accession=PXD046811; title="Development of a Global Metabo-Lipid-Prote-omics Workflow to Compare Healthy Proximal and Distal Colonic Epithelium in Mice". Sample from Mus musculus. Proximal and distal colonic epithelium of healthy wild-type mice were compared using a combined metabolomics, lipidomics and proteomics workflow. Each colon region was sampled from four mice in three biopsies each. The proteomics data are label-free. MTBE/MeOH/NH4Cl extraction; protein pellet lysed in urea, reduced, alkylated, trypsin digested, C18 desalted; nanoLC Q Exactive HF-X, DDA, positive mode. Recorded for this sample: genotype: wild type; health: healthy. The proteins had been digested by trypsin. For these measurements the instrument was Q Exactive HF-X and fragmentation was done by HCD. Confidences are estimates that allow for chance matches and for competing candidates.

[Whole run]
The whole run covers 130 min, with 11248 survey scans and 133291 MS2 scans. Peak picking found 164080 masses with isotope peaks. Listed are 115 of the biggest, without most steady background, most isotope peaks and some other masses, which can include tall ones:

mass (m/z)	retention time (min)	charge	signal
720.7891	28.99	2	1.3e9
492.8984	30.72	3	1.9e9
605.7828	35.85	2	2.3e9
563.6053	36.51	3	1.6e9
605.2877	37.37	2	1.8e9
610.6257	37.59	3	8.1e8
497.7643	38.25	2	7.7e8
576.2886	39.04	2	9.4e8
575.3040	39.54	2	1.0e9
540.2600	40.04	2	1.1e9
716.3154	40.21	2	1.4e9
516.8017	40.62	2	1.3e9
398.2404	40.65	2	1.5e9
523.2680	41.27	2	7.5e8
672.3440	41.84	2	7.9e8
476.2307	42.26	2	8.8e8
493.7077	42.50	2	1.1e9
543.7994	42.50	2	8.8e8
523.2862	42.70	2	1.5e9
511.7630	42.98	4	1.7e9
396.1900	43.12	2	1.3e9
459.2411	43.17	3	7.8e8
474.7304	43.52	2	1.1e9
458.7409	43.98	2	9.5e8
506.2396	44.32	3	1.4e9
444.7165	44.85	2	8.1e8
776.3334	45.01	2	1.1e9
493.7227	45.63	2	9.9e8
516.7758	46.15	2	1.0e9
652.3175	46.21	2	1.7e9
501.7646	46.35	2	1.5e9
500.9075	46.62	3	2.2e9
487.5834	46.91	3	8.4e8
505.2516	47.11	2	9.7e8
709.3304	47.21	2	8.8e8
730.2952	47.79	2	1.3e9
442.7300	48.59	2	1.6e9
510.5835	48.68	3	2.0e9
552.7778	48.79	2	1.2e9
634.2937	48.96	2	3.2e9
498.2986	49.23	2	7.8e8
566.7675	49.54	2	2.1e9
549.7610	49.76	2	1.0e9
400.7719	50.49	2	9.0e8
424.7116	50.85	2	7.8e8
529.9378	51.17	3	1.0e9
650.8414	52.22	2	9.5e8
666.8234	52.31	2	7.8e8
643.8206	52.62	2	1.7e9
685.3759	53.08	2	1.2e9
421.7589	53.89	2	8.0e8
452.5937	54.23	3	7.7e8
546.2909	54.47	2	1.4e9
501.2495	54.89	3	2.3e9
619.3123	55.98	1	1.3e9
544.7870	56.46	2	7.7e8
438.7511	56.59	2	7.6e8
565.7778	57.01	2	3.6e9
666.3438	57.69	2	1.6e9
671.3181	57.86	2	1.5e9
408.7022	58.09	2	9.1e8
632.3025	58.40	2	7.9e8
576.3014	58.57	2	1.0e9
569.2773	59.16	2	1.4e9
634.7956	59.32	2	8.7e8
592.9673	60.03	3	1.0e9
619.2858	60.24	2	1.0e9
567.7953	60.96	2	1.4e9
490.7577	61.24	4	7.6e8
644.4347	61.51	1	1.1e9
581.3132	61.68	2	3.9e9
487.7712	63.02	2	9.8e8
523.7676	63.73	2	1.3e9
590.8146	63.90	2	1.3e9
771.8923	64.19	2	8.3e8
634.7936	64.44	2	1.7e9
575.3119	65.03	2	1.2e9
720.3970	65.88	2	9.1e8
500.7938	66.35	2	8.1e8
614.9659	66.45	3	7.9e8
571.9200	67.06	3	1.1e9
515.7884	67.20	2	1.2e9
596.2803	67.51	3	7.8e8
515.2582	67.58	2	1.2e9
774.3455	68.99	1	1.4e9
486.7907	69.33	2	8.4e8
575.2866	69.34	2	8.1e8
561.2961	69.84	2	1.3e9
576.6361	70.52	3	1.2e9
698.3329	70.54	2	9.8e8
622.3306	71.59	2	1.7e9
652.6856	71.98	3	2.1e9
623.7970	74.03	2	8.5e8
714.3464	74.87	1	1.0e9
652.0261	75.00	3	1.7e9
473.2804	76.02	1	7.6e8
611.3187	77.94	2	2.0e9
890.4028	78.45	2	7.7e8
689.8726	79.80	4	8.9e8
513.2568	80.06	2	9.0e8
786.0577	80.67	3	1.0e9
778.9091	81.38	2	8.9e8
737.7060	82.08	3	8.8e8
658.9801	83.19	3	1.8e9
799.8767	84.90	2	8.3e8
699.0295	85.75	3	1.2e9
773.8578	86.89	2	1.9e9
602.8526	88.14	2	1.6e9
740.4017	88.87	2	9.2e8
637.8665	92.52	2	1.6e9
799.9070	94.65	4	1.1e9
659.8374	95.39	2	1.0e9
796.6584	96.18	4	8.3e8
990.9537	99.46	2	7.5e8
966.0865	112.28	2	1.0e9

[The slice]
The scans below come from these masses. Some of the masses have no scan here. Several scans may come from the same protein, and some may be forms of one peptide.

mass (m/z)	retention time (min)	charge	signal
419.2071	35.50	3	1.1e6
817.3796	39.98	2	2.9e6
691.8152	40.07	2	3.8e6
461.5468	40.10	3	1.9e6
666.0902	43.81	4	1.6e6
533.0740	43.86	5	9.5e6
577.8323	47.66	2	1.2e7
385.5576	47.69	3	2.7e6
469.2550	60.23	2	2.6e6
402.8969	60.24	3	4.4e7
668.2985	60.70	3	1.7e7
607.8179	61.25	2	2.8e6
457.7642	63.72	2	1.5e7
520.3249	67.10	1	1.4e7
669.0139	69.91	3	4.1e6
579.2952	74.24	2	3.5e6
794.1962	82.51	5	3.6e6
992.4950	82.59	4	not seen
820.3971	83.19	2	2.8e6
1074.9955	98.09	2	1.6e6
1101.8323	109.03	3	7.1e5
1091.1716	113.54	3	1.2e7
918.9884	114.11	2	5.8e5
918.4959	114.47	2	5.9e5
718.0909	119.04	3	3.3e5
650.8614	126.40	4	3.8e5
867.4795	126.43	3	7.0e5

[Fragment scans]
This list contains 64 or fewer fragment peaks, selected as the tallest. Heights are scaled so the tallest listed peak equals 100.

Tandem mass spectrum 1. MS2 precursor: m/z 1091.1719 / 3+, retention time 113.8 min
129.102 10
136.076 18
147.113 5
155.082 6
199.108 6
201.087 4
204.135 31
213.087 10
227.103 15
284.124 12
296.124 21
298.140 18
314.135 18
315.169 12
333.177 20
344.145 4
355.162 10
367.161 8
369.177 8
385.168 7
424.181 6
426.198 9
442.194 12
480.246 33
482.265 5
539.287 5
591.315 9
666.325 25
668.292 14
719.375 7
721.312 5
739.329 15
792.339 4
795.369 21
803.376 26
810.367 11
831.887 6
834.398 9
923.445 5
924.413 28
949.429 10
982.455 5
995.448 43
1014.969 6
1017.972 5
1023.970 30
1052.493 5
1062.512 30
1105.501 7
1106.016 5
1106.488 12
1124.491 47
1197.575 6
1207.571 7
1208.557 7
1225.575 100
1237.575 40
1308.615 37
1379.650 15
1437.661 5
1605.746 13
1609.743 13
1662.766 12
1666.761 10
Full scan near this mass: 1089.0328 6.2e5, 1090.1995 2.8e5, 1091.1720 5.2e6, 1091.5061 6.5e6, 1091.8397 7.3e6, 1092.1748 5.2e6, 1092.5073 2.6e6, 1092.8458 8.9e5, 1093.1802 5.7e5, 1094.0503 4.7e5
Suggested sequence: KSDLFQDDLYPDTAGPEAALEAEEWFEGK
ID confidence: 99%
From: Coronin-1C (Coro1c, Q9WUM4)
Fragment assignments: 1225.58 b10 | 1124.49 y9 | 995.45 y8 | 1237.58 y10 | 1308.62 y11 | 480.25 y4 | 204.14 y2 | 1023.97 y19²⁺ | 1062.51 b9 | 924.41 y7 | 803.38 y14²⁺ | 666.33 y5 | 795.37 y6 | 333.18 y3 | 314.14 b3-NH3 | 298.14 internal PEA | 136.08 immonium Y | 1379.65 y12 | 227.10 internal PE | 1605.75 y14 | 1609.74 b14 | 1106.49 y9-H2O | 284.12 internal GPE | 315.17 y3-H2O | 442.19 internal PDTAG | 1662.77 y15 | 949.43 b8 | 1666.76 b15 | 355.16 internal AGPE | 129.10 y1-H2O | 213.09 internal PD | 834.40 b7 | 591.32 b5 | 369.18 internal PEAA | 1208.56 b10-NH3 | 1207.57 b10-H2O | 719.38 b6 | 1105.50 y20²⁺ | 155.08 internal GP | 1197.58 a10 | 1014.97 y19-H2O²⁺ | 831.89 y15²⁺ | 199.11 b2-NH3 | 1017.97 b19²⁺ | 982.46 b18²⁺ | 147.11 y1 | 1437.66 b12 | 482.27 internal PEAAL | 344.15 internal DDL | 201.09 internal EA

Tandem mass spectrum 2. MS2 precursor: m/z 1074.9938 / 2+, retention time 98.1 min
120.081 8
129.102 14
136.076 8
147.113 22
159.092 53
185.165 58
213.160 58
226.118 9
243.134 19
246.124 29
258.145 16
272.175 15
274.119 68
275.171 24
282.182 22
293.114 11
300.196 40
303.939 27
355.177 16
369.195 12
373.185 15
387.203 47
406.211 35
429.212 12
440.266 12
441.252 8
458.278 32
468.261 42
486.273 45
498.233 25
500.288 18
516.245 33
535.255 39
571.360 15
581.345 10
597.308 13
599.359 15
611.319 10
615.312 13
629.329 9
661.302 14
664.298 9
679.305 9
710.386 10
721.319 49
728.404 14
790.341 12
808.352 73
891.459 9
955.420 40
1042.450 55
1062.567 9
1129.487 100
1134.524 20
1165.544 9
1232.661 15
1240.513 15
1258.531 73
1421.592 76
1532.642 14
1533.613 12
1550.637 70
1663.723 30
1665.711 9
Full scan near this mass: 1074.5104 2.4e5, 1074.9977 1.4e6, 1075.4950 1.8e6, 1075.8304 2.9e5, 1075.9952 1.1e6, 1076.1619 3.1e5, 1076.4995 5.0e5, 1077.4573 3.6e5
Suggested sequence: IVSWLEYESSFSGEEMQK
ID confidence: 99%
From: Peptidyl-prolyl cis-trans isomerase FKBP4 (Fkbp4, P30416)
Fragment assignments: 1129.49 y10 | 1421.59 y12 | 808.35 y7 | 1258.53 y11 | 1550.64 y13 | 274.12 internal SW | 213.16 b2 | 185.17 a2 | 1042.45 y9 | 159.09 immonium W | 721.32 y6 | 387.20 internal SWL | 486.27 b4 | 468.26 b4-H2O | 955.42 y8 | 300.20 b3 | 535.26 y4 | 406.21 y3 | 516.25 internal SWLE | 458.28 a4 | 1663.72 y14 | 246.12 internal SW-CO | 275.17 y2 | 147.11 y1 | 282.18 b3-H2O | 243.13 internal LE | 355.18 internal VSW-H2O | 258.15 y2-NH3 | 571.36 a5 | 1240.51 y11-H2O | 373.19 internal VSW | 599.36 b5 | 1532.64 y13-H2O | 728.40 b6 | 129.10 y1-H2O | 429.21 internal WLE | 1533.61 y13-NH3 | 369.20 internal SWL-H2O | 790.34 y7-H2O | 293.11 internal EY | 581.35 b5-H2O | 710.39 b6-H2O | 664.30 y5 | 891.46 b7 | 136.08 immonium Y | 120.08 immonium F

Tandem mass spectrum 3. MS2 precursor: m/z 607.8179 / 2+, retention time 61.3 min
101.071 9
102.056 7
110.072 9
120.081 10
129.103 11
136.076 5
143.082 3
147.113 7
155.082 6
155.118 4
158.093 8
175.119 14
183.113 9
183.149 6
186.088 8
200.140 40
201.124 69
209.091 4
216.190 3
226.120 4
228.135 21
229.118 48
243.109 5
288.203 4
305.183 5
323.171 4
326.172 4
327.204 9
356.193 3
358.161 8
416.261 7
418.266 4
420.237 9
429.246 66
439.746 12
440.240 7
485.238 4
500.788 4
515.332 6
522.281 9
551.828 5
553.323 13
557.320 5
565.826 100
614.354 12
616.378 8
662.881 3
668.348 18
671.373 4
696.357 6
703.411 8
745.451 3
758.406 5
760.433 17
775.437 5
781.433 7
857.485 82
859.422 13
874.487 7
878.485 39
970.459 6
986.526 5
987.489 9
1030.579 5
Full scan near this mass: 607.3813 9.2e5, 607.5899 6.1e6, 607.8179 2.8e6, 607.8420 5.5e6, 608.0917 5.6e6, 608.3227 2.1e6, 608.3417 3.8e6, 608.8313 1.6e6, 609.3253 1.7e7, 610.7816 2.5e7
Suggested sequence: DLEPGSTVQLR
ID confidence: 90%
From: Alpha-1B-glycoprotein (A1bg, Q19LI2)
Fragment assignments: 857.49 y8 | 201.12 a2 | 429.25 y8²⁺ | 229.12 b2 | 760.43 y7 | 175.12 y1 | 420.24 y8-H2O²⁺ | 101.07 immonium Q | 358.16 b3 | 703.41 y6 | 616.38 y5 | 158.09 y1-NH3 | 102.06 immonium E | 416.26 y3 | 515.33 y4 | 155.08 internal PG | 986.53 y9 | 288.20 y2
Probable co-eluting peptide: NLVLHTARPGAPPPQPLDLQHR (4+), giving 228.14 b2 | 327.20 b3 | 440.24 y3 | 553.32 y4 | 668.35 y5 | 781.43 y6 | 878.49 y7

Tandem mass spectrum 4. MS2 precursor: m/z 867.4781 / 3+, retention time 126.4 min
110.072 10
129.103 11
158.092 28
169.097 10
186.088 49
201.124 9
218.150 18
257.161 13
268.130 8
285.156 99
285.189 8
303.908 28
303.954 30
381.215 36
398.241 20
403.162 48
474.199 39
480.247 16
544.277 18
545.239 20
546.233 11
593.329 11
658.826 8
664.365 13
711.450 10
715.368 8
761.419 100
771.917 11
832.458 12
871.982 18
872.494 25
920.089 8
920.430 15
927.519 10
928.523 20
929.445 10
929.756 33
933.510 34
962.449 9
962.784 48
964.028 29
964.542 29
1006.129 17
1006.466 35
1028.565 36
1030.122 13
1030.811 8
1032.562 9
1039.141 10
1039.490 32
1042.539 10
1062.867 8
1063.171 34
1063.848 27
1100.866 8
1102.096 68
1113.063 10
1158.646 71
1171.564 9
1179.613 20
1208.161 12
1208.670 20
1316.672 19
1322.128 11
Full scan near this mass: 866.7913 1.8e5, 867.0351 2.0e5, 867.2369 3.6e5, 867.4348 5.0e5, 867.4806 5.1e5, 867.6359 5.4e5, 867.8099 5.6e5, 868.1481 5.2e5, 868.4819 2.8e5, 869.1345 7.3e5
Suggested sequence: NAVLFEAISLIIHHDSEPNLLVR
ID confidence: 99%
From: AP-2 complex subunit alpha-2 (Ap2a2, P17427)
Fragment assignments: 285.16 b3 | 1158.65 y20²⁺ | 1102.10 y19²⁺ | 186.09 b2 | 381.22 b4-NH3 | 1028.57 y18²⁺ | 964.03 y17²⁺ | 158.09 a2 | 928.52 y16²⁺ | 398.24 b4 | 1208.67 y21²⁺ 13C | 1179.61 y10 | 1316.67 y11 | 871.98 y15²⁺ | 257.16 a3 | 1208.16 y21²⁺ | 771.92 y13²⁺ | 711.45 y6 | 927.52 y8 | 110.07 immonium H | 1042.54 y9 | 201.12 internal IS | 268.13 b3-NH3

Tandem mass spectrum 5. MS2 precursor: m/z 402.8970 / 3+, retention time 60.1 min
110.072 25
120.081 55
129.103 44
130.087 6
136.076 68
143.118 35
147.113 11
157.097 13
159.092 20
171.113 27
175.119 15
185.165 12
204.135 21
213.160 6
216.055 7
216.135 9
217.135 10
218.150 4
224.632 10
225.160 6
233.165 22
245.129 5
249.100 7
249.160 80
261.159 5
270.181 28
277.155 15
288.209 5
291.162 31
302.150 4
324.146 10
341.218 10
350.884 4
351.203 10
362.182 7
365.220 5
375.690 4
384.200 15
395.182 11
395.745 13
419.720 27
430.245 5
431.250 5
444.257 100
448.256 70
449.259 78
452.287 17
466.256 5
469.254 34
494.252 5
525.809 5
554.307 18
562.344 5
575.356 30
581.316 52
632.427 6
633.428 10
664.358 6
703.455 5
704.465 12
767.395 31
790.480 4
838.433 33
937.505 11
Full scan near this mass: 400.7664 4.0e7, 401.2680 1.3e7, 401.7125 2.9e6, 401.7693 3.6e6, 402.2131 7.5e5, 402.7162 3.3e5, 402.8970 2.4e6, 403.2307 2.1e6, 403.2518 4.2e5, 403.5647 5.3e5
Suggested sequence: VGIVAWHPTAR
ID confidence: 99%
From: Coronin-1C (Coro1c, Q9WUM4)
Fragment assignments: 444.26 y4 | 581.32 y5 | 129.10 a2 | 469.25 y8²⁺ | 838.43 y7 | 291.16 y5²⁺ | 767.40 y6 | 270.18 b3 | 419.72 y7²⁺ | 110.07 immonium H | 159.09 immonium W | 554.31 y10²⁺ | 384.20 y6²⁺ | 175.12 y1 | 157.10 b2 | 937.51 y8 | 395.18 internal AWH | 341.22 internal GIVA | 494.25 internal VAWH | 375.69 y6-NH3²⁺

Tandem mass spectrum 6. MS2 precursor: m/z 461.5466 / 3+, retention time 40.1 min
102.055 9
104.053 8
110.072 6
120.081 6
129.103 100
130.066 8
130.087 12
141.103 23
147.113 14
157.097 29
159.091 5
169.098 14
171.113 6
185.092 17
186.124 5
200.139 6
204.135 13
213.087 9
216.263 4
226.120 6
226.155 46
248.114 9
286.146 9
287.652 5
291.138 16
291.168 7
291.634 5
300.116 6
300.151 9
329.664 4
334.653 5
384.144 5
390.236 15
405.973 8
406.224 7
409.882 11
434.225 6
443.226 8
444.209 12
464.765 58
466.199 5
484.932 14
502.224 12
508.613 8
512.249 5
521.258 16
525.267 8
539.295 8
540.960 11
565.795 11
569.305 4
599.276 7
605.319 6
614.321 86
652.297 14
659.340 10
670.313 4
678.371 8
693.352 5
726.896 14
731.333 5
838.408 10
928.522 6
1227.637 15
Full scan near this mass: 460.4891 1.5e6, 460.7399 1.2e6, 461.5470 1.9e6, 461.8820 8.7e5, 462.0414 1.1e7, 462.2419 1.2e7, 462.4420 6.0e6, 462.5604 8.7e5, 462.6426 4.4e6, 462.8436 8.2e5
Suggested sequence: AKESWEMSSAEK
ID confidence: 90%
From: Peptidyl-prolyl cis-trans isomerase FKBP4 (Fkbp4, P30416)
Fragment assignments: 129.10 y1-H2O | 521.26 y5 | 147.11 y1 | 652.30 y6 | 130.09 y1-NH3 | 102.06 immonium E | 104.05 immonium M | 200.14 b2 | 434.23 y4 | 466.20 b8-H2O²⁺ | 159.09 immonium W | 731.33 b6
Probable co-eluting peptide: SPDGNKSPAPKPSDLRPGDVSGK (5+), giving 185.09 b2 | 204.14 y2 | 291.17 y3 | 390.24 y4 | 599.28 b6 | 659.34 y7 | 928.52 y9 | 1227.64 y12

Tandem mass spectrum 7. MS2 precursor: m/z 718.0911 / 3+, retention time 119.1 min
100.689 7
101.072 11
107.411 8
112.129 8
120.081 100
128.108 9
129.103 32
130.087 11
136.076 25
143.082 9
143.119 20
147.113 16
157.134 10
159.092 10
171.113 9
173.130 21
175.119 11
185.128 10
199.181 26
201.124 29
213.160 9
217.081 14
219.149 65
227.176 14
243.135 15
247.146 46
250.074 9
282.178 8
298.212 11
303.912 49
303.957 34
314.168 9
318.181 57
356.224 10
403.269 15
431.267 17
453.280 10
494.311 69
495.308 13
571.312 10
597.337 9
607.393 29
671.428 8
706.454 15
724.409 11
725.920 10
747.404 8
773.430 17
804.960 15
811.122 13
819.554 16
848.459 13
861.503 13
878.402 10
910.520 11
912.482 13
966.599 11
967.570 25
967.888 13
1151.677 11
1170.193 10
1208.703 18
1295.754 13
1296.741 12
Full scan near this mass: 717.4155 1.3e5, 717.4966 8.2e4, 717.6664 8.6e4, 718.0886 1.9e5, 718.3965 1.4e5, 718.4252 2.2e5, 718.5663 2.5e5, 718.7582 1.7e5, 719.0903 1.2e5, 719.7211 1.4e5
Suggested sequence: FVAIIIEASGGGAFLVLPLHK
ID confidence: 99%
From: Coronin-1C (Coro1c, Q9WUM4)
Fragment assignments: 120.08 immonium F | 494.31 y4 | 219.15 a2 | 318.18 b3 | 247.15 b2 | 129.10 y1-H2O | 607.39 y5 | 199.18 internal II-CO | 143.12 internal VA-CO | 1208.70 y12 | 431.27 b4 | 147.11 y1 | 819.55 y7 | 403.27 a4 | 706.45 y6 | 804.96 y16²⁺ | 243.14 internal IE | 227.18 internal II | 861.50 y17²⁺ | 1295.75 y13 | 966.60 y8 | 130.09 y1-NH3 | 1151.68 y11 | 298.21 internal AII | 185.13 internal AI | 157.13 internal AI-CO | 171.11 internal VA | 213.16 internal LV

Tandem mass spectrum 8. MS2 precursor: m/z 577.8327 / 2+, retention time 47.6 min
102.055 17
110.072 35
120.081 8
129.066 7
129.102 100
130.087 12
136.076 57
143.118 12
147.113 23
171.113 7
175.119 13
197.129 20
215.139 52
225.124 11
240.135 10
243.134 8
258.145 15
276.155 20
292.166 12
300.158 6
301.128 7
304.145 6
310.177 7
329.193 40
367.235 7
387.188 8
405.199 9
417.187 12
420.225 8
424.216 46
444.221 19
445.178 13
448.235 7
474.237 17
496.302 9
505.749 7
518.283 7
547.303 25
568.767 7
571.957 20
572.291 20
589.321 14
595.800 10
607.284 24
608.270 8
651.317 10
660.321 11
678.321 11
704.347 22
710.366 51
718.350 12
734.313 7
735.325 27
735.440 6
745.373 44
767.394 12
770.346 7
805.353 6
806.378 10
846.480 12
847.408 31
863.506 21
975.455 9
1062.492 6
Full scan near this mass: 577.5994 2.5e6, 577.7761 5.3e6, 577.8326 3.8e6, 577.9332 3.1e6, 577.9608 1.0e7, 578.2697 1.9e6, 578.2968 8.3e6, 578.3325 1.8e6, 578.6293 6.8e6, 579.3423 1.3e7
Suggested sequence: YKQALLQYK
ID confidence: 99%
From: Peptidyl-prolyl cis-trans isomerase FKBP4 (Fkbp4, P30416)
Fragment assignments: 129.10 y1-H2O | 136.08 immonium Y | 147.11 y1 | 863.51 y7 | 474.24 b4-NH3 | 846.48 y7-NH3 | 130.09 y1-NH3 | 292.17 b2 | 496.30 y8²⁺ | 420.23 b3 | 310.18 y2 | 735.44 y6
Probable co-eluting peptide: ELGLEKDDKDAIEEK (3+), giving 243.13 b2 | 276.16 y2 | 300.16 b3 | 405.20 y3 | 518.28 y4 | 589.32 y5 | 704.35 y6 | 1062.49 y9

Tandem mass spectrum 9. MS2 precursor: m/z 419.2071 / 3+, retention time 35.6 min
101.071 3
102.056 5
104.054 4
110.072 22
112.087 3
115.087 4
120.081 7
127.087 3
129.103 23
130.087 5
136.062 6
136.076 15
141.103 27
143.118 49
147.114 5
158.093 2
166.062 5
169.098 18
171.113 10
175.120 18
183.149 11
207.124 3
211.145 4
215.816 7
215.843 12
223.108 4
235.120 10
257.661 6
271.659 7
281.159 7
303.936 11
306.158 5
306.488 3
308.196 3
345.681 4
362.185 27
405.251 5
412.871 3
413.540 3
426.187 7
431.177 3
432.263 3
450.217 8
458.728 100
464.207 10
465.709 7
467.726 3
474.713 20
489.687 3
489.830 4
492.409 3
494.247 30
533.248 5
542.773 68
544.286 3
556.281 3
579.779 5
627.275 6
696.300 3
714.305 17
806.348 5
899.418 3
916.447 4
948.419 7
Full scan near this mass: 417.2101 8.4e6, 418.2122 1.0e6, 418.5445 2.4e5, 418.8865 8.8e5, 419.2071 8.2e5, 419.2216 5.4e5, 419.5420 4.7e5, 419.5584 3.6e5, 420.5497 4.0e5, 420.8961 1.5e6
Suggested sequence: PPLPHSYSSDR
ID confidence: 99%
From: Sorbin and SH3 domain-containing protein 2 (Sorbs2, Q3UTJ2)
Fragment assignments: 110.07 immonium H | 474.71 y8²⁺ | 175.12 y1 | 714.31 y6 | 136.08 immonium Y | 464.21 y4 | 465.71 y8-H2O²⁺ | 271.66 b5²⁺ | 948.42 y8 | 426.19 y7²⁺ | 627.28 y5 | 405.25 b4 | 579.78 y10²⁺ | 308.20 b3 | 696.30 y6-H2O | 112.09 immonium R-NH3 | 158.09 y1-NH3

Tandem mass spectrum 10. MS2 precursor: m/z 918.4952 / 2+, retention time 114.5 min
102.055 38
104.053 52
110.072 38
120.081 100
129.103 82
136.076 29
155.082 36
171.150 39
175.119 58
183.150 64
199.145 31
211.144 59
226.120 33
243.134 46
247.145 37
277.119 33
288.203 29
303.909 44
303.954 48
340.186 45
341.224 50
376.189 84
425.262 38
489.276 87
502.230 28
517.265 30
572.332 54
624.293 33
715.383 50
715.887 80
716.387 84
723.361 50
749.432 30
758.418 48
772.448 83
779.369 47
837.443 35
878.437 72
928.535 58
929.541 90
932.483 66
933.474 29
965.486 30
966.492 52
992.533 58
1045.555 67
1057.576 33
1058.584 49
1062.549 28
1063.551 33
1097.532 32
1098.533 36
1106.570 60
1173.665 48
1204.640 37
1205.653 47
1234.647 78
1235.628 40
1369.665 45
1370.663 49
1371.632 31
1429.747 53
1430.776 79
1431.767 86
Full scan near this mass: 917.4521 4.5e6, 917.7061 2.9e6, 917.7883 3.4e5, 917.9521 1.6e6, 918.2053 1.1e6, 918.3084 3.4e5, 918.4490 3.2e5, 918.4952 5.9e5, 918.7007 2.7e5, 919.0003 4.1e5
Suggested sequence: VFELIQNGWFLSQVR
ID confidence: 99%
From: Alpha-1B-glycoprotein (A1bg, Q19LI2)
Fragment assignments: 120.08 immonium F | 489.28 b4 | 376.19 b3 | 1106.57 y9 | 992.53 y8 | 175.12 y1 | 102.06 immonium E | 247.15 b2 | 749.43 y6

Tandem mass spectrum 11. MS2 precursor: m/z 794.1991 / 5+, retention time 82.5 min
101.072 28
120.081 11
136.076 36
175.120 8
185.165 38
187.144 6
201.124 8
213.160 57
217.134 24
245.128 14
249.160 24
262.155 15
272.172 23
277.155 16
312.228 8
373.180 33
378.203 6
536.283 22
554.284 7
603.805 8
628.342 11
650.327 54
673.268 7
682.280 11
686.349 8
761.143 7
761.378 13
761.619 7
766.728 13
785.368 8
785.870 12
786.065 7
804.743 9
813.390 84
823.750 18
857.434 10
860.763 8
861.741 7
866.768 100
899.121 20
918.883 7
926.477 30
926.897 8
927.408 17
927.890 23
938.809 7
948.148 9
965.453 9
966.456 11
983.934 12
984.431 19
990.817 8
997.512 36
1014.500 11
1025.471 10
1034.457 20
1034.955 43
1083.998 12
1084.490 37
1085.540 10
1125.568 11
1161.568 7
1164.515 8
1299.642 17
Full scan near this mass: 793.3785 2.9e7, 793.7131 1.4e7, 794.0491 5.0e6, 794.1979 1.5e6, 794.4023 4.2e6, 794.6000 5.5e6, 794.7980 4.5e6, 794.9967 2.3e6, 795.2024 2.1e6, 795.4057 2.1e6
Suggested sequence: IYTLSSNKPQRPGFSHENIQGGGEPFQALYNYTPR
ID confidence: 99%
From: Sorbin and SH3 domain-containing protein 2 (Sorbs2, Q3UTJ2)
Fragment assignments: 866.77 b24³⁺ | 813.39 y6 | 650.33 y5 | 136.08 immonium Y | 997.51 y8 | 926.48 y7 | 101.07 immonium Q | 217.13 internal PF-CO | 249.16 a2 | 272.17 y2 | 536.28 y4 | 899.12 b25³⁺ | 823.75 b23³⁺ | 1299.64 b24²⁺ | 277.16 b2 | 245.13 internal PF | 761.38 b7-H2O | 766.73 b20³⁺ | 120.08 immonium F | 1014.50 b28³⁺ | 1125.57 y9 | 804.74 b22³⁺ | 175.12 y1 | 201.12 internal LS | 990.82 b27³⁺ | 686.35 b18³⁺ | 554.28 y9-H2O²⁺ | 378.20 b3

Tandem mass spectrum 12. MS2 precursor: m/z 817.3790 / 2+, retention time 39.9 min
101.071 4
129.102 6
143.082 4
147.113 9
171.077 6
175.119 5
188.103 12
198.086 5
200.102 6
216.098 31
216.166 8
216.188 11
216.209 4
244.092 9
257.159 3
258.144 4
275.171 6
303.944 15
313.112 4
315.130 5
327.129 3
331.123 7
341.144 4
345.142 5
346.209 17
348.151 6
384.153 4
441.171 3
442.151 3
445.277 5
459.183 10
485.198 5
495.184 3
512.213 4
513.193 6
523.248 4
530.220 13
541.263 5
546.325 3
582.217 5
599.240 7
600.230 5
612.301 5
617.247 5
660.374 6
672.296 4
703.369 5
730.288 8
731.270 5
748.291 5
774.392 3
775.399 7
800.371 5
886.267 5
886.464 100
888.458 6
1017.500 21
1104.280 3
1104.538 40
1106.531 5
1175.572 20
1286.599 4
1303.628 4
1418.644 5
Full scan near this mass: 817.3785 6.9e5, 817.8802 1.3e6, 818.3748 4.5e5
Suggested sequence: NTDQASMPENTVAQK
ID confidence: 99%
From: Myosin-10 (Myh10, Q61879)
Fragment assignments: 886.46 y8 | 1104.54 y10 | 216.10 b2 | 1017.50 y9 | 1175.57 y11 | 346.21 y3 | 530.22 b5 | 188.10 a2 | 459.18 b4 | 147.11 y1 | 244.09 internal DQ | 730.29 b7-H2O | 599.24 b6-H2O | 331.12 b3 | 200.10 internal QA | 129.10 y1-H2O | 275.17 y2 | 660.37 y6 | 513.19 b5-NH3 | 345.14 internal TDQ | 445.28 y4 | 198.09 b2-H2O | 1418.64 y13 | 600.23 b6-NH3 | 541.26 internal PENTV | 612.30 internal PENTVA | 315.13 internal DQA | 748.29 b7 | 731.27 b7-NH3 | 617.25 b6 | 313.11 b3-H2O | 258.14 y2-NH3 | 512.21 b5-H2O | 1286.60 y12-NH3 | 101.07 immonium Q | 341.14 internal PEN | 1303.63 y12 | 327.13 internal TDQ-H2O | 441.17 b4-H2O | 442.15 b4-NH3 | 257.16 y2-H2O | 546.33 y5

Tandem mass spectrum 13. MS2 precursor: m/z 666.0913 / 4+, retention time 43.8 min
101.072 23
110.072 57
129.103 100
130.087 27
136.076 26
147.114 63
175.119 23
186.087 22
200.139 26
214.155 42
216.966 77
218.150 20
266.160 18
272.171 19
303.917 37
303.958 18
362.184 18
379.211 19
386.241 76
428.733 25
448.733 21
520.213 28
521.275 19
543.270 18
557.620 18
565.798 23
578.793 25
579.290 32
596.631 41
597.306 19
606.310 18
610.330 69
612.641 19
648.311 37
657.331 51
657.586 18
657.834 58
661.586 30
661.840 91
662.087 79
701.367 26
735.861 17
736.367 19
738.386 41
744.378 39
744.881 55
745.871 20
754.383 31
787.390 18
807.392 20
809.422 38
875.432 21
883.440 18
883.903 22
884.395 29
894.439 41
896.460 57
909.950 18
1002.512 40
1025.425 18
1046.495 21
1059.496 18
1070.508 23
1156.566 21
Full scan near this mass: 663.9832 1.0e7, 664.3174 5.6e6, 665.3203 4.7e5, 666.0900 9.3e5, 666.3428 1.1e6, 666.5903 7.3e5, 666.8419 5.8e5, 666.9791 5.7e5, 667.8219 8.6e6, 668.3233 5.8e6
Suggested sequence: QIHMVHKPGLYNSPYSAQSHPAAK
ID confidence: 90%
From: Sorbin and SH3 domain-containing protein 2 (Sorbs2, Q3UTJ2)
Fragment assignments: 129.10 y1-H2O | 661.84 precursor-NH3⁴⁺ | 662.09 precursor-NH3⁴⁺ 13C | 386.24 y4 | 610.33 y6 | 147.11 y1 | 110.07 immonium H | 896.46 y9 | 744.88 b13-NH3²⁺ | 214.16 a2 | 596.63 y17³⁺ | 738.39 y7 | 894.44 y17²⁺ | 744.38 b13-H2O²⁺ | 809.42 y8 | 579.29 y11²⁺ 13C | 661.59 precursor-H2O⁴⁺ | 130.09 y1-NH3 | 136.08 immonium Y | 701.37 b12-NH3²⁺ | 200.14 y2-H2O | 428.73 b7-H2O²⁺ | 578.79 y11²⁺ | 101.07 a1 | 448.73 y9²⁺ | 1156.57 y11 | 807.39 y22³⁺ | 218.15 y2 | 379.21 b3 | 266.16 internal HK | 883.44 b15²⁺ | 362.18 b3-NH3

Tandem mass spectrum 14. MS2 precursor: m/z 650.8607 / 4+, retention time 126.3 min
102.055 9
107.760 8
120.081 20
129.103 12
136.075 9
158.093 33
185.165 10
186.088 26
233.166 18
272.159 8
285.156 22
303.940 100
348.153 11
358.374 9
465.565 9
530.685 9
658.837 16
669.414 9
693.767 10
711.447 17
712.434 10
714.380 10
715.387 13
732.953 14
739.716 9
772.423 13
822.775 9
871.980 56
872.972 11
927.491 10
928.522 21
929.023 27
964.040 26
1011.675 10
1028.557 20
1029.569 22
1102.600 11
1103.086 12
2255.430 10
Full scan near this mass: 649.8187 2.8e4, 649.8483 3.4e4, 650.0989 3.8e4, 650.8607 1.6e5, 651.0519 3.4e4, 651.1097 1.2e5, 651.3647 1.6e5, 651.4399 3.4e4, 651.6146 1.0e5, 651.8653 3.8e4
Same neutral mass as scan 4, at another charge and at about the same time. Recurring here: scan 4's b2, b3, y6, y15²⁺, y16²⁺, y17²⁺ and y18²⁺.
Suggested sequence: NAVLFEAISLIIHHDSEPNLLVR
ID confidence: 90%
From: AP-2 complex subunit alpha-2 (Ap2a2, P17427)
Fragment assignments: 871.98 y15²⁺ | 158.09 a2 | 929.02 y16²⁺ 13C | 186.09 b2 | 964.04 y17²⁺ | 285.16 b3 | 928.52 y16²⁺ | 1028.56 y18²⁺ | 120.08 immonium F | 711.45 y6 | 658.84 y11²⁺ | 715.39 y12²⁺ | 348.15 internal FEA | 927.49 b9-H2O | 102.06 immonium E | 272.16 internal AIS

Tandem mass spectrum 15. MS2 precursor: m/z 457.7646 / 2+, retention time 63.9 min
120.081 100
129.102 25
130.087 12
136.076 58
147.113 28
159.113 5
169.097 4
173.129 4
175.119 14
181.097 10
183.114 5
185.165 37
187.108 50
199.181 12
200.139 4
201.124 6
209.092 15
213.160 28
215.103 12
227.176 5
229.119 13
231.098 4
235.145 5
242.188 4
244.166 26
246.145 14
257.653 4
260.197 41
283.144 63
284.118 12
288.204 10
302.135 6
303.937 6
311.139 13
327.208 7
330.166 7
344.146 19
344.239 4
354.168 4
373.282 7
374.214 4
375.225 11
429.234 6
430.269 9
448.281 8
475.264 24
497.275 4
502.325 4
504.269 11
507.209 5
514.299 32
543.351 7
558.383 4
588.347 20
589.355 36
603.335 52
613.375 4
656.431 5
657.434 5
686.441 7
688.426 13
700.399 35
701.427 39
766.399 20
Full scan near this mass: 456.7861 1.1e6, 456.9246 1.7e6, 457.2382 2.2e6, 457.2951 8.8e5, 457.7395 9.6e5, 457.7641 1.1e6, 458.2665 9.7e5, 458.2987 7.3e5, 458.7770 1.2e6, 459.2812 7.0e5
Suggested sequence: EELLSVPK
ID confidence: 90%
From: Interferon-induced very large GTPase 1 (Gvin1, Q80SU7)
Fragment assignments: 147.11 y1 | 244.17 y2 | 129.10 y1-H2O | 130.09 y1-NH3 | 430.27 y4 | 543.35 y5 | 656.43 y6 | 231.10 a2 | 354.17 b3-H2O

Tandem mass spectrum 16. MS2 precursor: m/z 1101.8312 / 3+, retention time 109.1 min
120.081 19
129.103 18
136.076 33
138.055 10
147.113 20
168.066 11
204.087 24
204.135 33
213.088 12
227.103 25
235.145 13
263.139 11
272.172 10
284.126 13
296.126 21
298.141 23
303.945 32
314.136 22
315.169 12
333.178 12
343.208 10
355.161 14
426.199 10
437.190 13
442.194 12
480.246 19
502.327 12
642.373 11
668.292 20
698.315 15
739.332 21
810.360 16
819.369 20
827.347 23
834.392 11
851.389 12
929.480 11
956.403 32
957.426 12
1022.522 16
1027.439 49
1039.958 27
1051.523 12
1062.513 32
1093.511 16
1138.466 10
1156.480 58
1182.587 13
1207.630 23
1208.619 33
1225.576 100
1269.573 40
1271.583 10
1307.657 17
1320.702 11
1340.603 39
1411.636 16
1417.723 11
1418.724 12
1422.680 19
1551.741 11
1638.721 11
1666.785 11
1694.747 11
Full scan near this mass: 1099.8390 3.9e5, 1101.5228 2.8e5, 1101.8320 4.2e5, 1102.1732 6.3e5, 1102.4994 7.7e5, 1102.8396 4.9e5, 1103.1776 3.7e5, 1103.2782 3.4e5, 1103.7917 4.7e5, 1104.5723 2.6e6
Against scan 1, this peptide measures about 31.98 Da heavier. The peaks in common include that scan's b9, b10, y1, y2, y3 and y4. Shifted by that mass: scan 1's y5 to 698.32, y7 to 956.40, y8 to 1027.44, y9 to 1156.48, y10 to 1269.57.
Suggested sequence: KSDLFQDDLYPDTAGPEAALEAEEW[+31.9898]FEGK
ID confidence: 90%
From: Coronin-1C (Coro1c, Q9WUM4)
Fragment assignments: 1225.58 b10 | 1156.48 y9 | 1027.44 y8 | 1269.57 y10 | 1340.60 y11 | 136.08 immonium Y | 204.14 y2 | 1062.51 b9 | 956.40 y7 | 1039.96 y19²⁺ | 227.10 internal PE | 298.14 internal PEA | 314.14 b3-NH3 | 147.11 y1 | 819.37 y14²⁺ | 480.25 y4 | 120.08 immonium F | 129.10 y1-H2O | 1411.64 y12 | 810.36 y14-H2O²⁺ | 698.32 y5 | 355.16 internal AGPE | 284.13 internal GPE | 213.09 internal PD | 315.17 y3-H2O | 333.18 y3 | 442.19 internal PDTAG | 1694.75 y15 | 1138.47 y9-H2O

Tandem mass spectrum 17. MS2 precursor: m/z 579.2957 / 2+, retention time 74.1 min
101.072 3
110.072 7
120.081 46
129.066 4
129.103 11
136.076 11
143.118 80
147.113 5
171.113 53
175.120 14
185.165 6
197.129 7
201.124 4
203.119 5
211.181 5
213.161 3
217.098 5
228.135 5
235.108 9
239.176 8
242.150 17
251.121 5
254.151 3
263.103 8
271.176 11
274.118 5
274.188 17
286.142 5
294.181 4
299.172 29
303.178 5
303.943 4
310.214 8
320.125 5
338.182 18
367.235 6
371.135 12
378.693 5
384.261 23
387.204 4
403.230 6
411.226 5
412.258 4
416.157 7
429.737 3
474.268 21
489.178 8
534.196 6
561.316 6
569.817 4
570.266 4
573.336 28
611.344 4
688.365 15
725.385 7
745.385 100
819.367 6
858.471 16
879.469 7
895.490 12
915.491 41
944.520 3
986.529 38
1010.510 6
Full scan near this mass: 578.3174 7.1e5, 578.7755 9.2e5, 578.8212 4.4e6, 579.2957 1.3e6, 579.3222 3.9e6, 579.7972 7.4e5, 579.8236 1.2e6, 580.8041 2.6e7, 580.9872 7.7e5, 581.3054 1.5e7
Suggested sequence: FDGLNSLTYK
ID confidence: 90%
From: Beta-1,4-galactosyltransferase 1 (B4galt1, P15535)
Fragment assignments: 120.08 immonium F | 895.49 y8 | 129.10 y1-H2O | 136.08 immonium Y | 235.11 a2 | 263.10 b2 | 725.39 y6 | 1010.51 y9 | 320.13 b3 | 147.11 y1 | 411.23 y3 | 611.34 y5
Probable co-eluting peptide: GIAGLGDVAEVR (2+), giving 171.11 b2 | 175.12 y1 | 242.15 b3 | 274.19 y2 | 299.17 b4 | 403.23 y3 | 412.26 b5 | 474.27 y4 | 573.34 y5 | 688.37 y6 | 745.39 y7 | 858.47 y8 | 915.49 y9 | 986.53 y10

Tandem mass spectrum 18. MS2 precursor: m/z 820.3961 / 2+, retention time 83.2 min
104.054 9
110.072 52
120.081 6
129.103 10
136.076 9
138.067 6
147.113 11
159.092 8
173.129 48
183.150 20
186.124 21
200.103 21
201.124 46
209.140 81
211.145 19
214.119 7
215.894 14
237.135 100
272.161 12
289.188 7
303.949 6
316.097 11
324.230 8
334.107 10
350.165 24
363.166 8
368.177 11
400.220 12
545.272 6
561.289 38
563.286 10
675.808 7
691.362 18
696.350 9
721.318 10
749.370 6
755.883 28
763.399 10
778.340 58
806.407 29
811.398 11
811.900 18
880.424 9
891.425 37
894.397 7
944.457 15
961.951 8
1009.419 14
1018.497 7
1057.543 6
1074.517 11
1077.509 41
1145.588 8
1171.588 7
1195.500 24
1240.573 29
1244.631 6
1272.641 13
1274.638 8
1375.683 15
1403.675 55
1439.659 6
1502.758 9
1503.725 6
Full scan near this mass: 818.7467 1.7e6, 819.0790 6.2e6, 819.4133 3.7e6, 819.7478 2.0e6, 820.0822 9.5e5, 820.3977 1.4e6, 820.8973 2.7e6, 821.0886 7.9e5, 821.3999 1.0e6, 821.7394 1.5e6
Suggested sequence: SIAQYWLGC[+57.0215]PTSEK
ID confidence: 99%
From: Vitronectin (Vtn, P29788)
Fragment assignments: 778.34 y7 | 173.13 a2 | 201.12 b2 | 1077.51 y9 | 561.29 y5 | 891.43 y8 | 1240.57 y10 | 811.90 precursor-H2O²⁺ 13C | 272.16 b3 | 400.22 b4 | 811.40 precursor-H2O²⁺ | 147.11 y1 | 721.32 y6 | 129.10 y1-H2O | 563.29 b5 | 136.08 immonium Y | 363.17 internal AQY | 159.09 immonium W | 675.81 y11-H2O²⁺ | 749.37 b6 | 545.27 b5-H2O | 1439.66 y12

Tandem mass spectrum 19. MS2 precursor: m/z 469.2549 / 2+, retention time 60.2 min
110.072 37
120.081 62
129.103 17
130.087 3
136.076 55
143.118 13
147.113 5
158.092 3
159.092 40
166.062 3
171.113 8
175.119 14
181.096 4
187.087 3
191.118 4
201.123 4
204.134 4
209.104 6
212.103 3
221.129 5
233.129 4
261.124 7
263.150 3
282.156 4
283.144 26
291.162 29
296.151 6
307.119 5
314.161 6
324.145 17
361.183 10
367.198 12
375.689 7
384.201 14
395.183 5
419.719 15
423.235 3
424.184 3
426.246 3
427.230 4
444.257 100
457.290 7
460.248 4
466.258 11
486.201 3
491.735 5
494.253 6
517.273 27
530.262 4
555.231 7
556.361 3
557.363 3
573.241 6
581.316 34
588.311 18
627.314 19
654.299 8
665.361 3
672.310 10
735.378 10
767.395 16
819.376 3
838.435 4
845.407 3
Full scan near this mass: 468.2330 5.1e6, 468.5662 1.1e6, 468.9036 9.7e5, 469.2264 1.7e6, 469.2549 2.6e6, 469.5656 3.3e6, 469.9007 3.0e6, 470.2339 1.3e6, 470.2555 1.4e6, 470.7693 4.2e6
Compared with scan 5, the neutral mass is about 269.17 Da lighter. Recurring here: scan 5's y1, y4, y5, y5²⁺, y6, y6²⁺, y7 and y7²⁺.
Suggested sequence: VAWHPTAR
ID confidence: 99%
From: Coronin-1C (Coro1c, Q9WUM4)
Fragment assignments: 444.26 y4 | 159.09 immonium W | 110.07 immonium H | 581.32 y5 | 291.16 y5²⁺ | 324.15 internal WH | 767.40 y6 | 419.72 y7²⁺ | 175.12 y1 | 384.20 y6²⁺ | 143.12 a2 | 466.26 a4 | 171.11 b2 | 375.69 y6-NH3²⁺ | 296.15 internal WH-CO | 494.25 b4 | 395.18 internal AWH | 427.23 y4-NH3 | 460.25 precursor-H2O²⁺ | 838.44 y7 | 282.16 y5-H2O²⁺ | 426.25 y4-H2O | 158.09 y1-NH3

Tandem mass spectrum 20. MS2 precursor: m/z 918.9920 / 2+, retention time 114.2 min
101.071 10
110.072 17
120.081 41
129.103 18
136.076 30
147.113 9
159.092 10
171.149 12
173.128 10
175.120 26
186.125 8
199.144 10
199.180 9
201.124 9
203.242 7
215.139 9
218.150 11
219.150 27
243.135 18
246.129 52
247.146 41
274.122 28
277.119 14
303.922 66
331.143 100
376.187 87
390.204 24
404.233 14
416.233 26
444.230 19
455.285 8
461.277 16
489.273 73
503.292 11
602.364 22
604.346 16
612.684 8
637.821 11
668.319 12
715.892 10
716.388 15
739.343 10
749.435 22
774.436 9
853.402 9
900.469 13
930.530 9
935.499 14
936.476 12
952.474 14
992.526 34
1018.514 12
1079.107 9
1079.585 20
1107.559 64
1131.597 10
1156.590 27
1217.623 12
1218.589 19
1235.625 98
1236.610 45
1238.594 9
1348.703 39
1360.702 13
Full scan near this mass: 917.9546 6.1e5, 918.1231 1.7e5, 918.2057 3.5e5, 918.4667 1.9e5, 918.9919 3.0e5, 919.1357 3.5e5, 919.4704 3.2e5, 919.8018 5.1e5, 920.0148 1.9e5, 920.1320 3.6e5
Relative to scan 10, this peptide measures about 0.99 Da heavier. The peaks in common include that scan's b2, b3, b4, y1, y6 and y8. Moved by the same mass: that scan's y9 to 1107.56.
Suggested sequence: VFELIQN[+0.9840]GWFLSQVR
ID confidence: 99%
From: Alpha-1B-glycoprotein (A1bg, Q19LI2)
Fragment assignments: 1235.63 b10 | 376.19 b3 | 489.27 b4 | 1107.56 y9 | 120.08 immonium F | 247.15 b2 | 1348.70 b11 | 992.53 y8 | 219.15 a2 | 175.12 y1 | 390.20 internal FEL | 749.44 y6 | 602.36 b5 | 1218.59 b10-NH3 | 243.14 internal EL | 461.28 a4 | 935.50 y7 | 277.12 internal FE | 1217.62 b10-H2O | 503.29 internal FELI | 101.07 immonium Q | 173.13 internal LS-CO | 159.09 immonium W | 215.14 internal EL-CO | 201.12 internal LS

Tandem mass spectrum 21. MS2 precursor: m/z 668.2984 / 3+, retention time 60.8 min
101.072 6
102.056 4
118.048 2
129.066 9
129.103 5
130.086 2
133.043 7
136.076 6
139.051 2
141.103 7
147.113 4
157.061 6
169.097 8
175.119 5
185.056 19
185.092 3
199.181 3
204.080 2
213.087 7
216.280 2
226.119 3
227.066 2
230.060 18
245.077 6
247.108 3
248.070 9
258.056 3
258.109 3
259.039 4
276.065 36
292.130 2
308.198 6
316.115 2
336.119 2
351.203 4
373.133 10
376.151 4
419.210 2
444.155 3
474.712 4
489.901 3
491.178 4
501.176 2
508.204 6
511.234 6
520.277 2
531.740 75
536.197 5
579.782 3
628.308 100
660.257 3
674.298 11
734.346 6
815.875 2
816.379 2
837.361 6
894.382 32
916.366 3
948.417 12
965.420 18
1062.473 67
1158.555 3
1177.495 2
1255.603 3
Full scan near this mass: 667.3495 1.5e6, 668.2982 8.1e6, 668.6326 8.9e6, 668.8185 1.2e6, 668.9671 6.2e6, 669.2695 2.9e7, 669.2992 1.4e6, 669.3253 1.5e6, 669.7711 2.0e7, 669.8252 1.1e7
Against scan 9, the neutral mass is about 747.27 Da heavier. Shared peaks include scan 9's y1, y8, y8²⁺ and y10²⁺.
Suggested sequence: GAEDYPDPPLPHSYSSDR
ID confidence: 90%
From: Sorbin and SH3 domain-containing protein 2 (Sorbs2, Q3UTJ2)
Fragment assignments: 628.31 y11²⁺ | 948.42 y8 | 373.13 b4 | 129.07 b2 | 136.08 immonium Y | 734.35 y13²⁺ | 101.07 a2 | 508.20 a5 | 308.20 internal PPL | 536.20 b5 | 175.12 y1 | 474.71 y8²⁺ | 491.18 internal DYPD | 376.15 internal DYP | 102.06 immonium E | 258.11 b3 | 1255.60 y11 | 1158.56 y10 | 579.78 y10²⁺ | 816.38 y14²⁺ 13C | 316.12 internal AED | 520.28 internal PDPPL | 815.88 y14²⁺
Probable co-eluting peptide: C[+57.0215]DPAGYYC[+57.0215]GFK (2+), giving 147.11 y1 | 276.07 b2 | 351.20 y3 | 444.16 b4 | 501.18 b5 | 511.23 y4 | 674.30 y5 | 837.36 y6 | 894.38 y7 | 965.42 y8 | 1062.47 y9 | 1177.50 y10

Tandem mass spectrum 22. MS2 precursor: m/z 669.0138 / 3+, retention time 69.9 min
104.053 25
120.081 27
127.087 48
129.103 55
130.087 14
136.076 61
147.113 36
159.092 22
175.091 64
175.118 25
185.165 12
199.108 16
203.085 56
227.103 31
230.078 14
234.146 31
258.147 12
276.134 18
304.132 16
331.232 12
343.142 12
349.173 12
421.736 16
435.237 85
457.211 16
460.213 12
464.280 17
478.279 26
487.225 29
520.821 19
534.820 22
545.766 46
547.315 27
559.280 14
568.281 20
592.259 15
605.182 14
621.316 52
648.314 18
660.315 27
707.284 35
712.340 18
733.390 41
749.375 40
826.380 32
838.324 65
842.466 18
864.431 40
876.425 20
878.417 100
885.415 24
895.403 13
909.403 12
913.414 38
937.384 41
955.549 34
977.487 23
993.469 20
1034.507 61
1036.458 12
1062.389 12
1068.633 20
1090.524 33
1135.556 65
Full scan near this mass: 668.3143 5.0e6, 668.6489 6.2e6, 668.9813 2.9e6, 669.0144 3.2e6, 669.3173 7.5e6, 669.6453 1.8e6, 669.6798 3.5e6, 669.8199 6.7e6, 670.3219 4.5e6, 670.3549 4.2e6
Suggested sequence: TIEELAGKLEFENELNR
ID confidence: 40%
Close rivals: IKKLEDDILVMDDQNSK selected as M+1 (prob. 25%)
More than one sequence is compatible with the scan.
From: Uncharacterized protein C3orf62 homolog (Q9D9C7), if the peptide is right
Fragment assignments (first sequence): 955.55 b9 | 120.08 immonium F | 478.28 b9²⁺ | 175.12 y1 | 842.47 b8 | 421.74 b8²⁺
Probable co-eluting peptide: DNTRPGANSPEMWSEAIK (3+), giving 147.11 y1 | 230.08 b2 | 331.23 y3 | 487.23 b4 | 712.34 b7 | 733.39 y6 | 826.38 b8 | 864.43 y7 | 913.41 b9 | 993.47 y8 | 1090.52 y9

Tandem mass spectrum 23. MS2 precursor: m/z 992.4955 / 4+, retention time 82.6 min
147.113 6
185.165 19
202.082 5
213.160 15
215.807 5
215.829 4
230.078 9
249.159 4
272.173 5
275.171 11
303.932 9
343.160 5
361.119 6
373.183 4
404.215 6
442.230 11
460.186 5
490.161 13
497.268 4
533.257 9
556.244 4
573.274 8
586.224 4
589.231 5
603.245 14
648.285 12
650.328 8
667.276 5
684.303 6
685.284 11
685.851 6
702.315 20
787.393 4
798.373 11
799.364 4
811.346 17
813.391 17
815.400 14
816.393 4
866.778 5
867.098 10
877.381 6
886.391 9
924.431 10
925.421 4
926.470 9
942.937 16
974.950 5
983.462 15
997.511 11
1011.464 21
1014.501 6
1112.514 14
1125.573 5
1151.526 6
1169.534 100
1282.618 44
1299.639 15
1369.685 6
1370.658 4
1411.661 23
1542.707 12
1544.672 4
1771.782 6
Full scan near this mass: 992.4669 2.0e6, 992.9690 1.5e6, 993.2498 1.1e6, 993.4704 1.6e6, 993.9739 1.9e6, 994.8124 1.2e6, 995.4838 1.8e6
Same neutral mass as scan 11, at another charge and at about the same time. Shared peaks include scan 11's b24²⁺, b28³⁺, y2, y5, y6, y7, y8 and y9.
Suggested sequence: IYTLSSNKPQRPGFSHENIQGGGEPFQALYNYTPR
ID confidence: 60%
From: Sorbin and SH3 domain-containing protein 2 (Sorbs2, Q3UTJ2), if the peptide is right
Fragment assignments: 1282.62 y23-H2O²⁺ | 813.39 y6 | 1299.64 b24²⁺ | 997.51 y8 | 798.37 y14-NH3²⁺ | 926.47 y7 | 650.33 y5 | 1014.50 b28³⁺ | 1369.69 y11 | 1125.57 y9 | 272.17 y2 | 249.16 a2

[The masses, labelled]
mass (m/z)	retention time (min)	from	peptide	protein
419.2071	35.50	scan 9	PPLPHSYSSDR	Sorbs2
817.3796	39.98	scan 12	NTDQASMPENTVAQK	Myh10
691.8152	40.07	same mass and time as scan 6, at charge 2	AKESWEMSSAEK	Fkbp4
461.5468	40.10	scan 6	AKESWEMSSAEK	Fkbp4
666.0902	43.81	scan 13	QIHMVHKPGLYNSPYSAQSHPAAK	Sorbs2
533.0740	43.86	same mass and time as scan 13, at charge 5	QIHMVHKPGLYNSPYSAQSHPAAK	Sorbs2
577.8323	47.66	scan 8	YKQALLQYK	Fkbp4
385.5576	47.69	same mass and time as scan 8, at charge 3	YKQALLQYK	Fkbp4
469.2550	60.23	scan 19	VAWHPTAR	Coro1c
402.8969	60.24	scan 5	VGIVAWHPTAR	Coro1c
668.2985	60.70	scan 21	GAEDYPDPPLPHSYSSDR	Sorbs2
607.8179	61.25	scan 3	DLEPGSTVQLR	A1bg
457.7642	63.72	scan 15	EELLSVPK	Gvin1
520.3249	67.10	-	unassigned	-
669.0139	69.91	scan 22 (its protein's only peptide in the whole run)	TIEELAGKLEFENELNR (only a guess)	Uncharacterized protein C3orf62 homolog (Q9D9C7), if the peptide is right (rests on one peptide)
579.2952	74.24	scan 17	FDGLNSLTYK	B4galt1
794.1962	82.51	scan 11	IYTLSSNKPQRPGFSHENIQGGGEPFQALYNYTPR	Sorbs2
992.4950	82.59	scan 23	IYTLSSNKPQRPGFSHENIQGGGEPFQALYNYTPR (uncertain)	Sorbs2, if the peptide is right
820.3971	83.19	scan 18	SIAQYWLGC[+57.0215]PTSEK	Vtn
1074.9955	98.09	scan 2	IVSWLEYESSFSGEEMQK	Fkbp4
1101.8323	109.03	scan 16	KSDLFQDDLYPDTAGPEAALEAEEW[+31.9898]FEGK	Coro1c
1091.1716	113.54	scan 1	KSDLFQDDLYPDTAGPEAALEAEEWFEGK	Coro1c
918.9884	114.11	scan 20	VFELIQN[+0.9840]GWFLSQVR	A1bg
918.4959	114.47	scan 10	VFELIQNGWFLSQVR	A1bg
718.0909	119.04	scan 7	FVAIIIEASGGGAFLVLPLHK	Coro1c
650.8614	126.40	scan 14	NAVLFEAISLIIHHDSEPNLLVR	Ap2a2
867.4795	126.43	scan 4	NAVLFEAISLIIHHDSEPNLLVR	Ap2a2

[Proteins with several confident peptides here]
- Scans 1, 5, 7, 16 and 19: 4 peptides of Coronin-1C (Coro1c, Q9WUM4). These scans cover residues 45-65, 133-143 and 353-381 of its 474 residues.
- Scans 2, 6 and 8: 3 peptides of Peptidyl-prolyl cis-trans isomerase FKBP4 (Fkbp4, P30416). These scans cover residues 255-266, 286-294 and 296-313 of its 458 residues.
- Scans 3, 10 and 20: 2 peptides of Alpha-1B-glycoprotein (A1bg, Q19LI2). These scans cover residues 57-71 and 332-342 of its 512 residues.
- Scans 9, 11, 13 and 21: 4 peptides of Sorbin and SH3 domain-containing protein 2 (Sorbs2, Q3UTJ2). These scans cover residues 204-227 and 1083-1135 of its 1180 residues. Scan 23 may belong here too.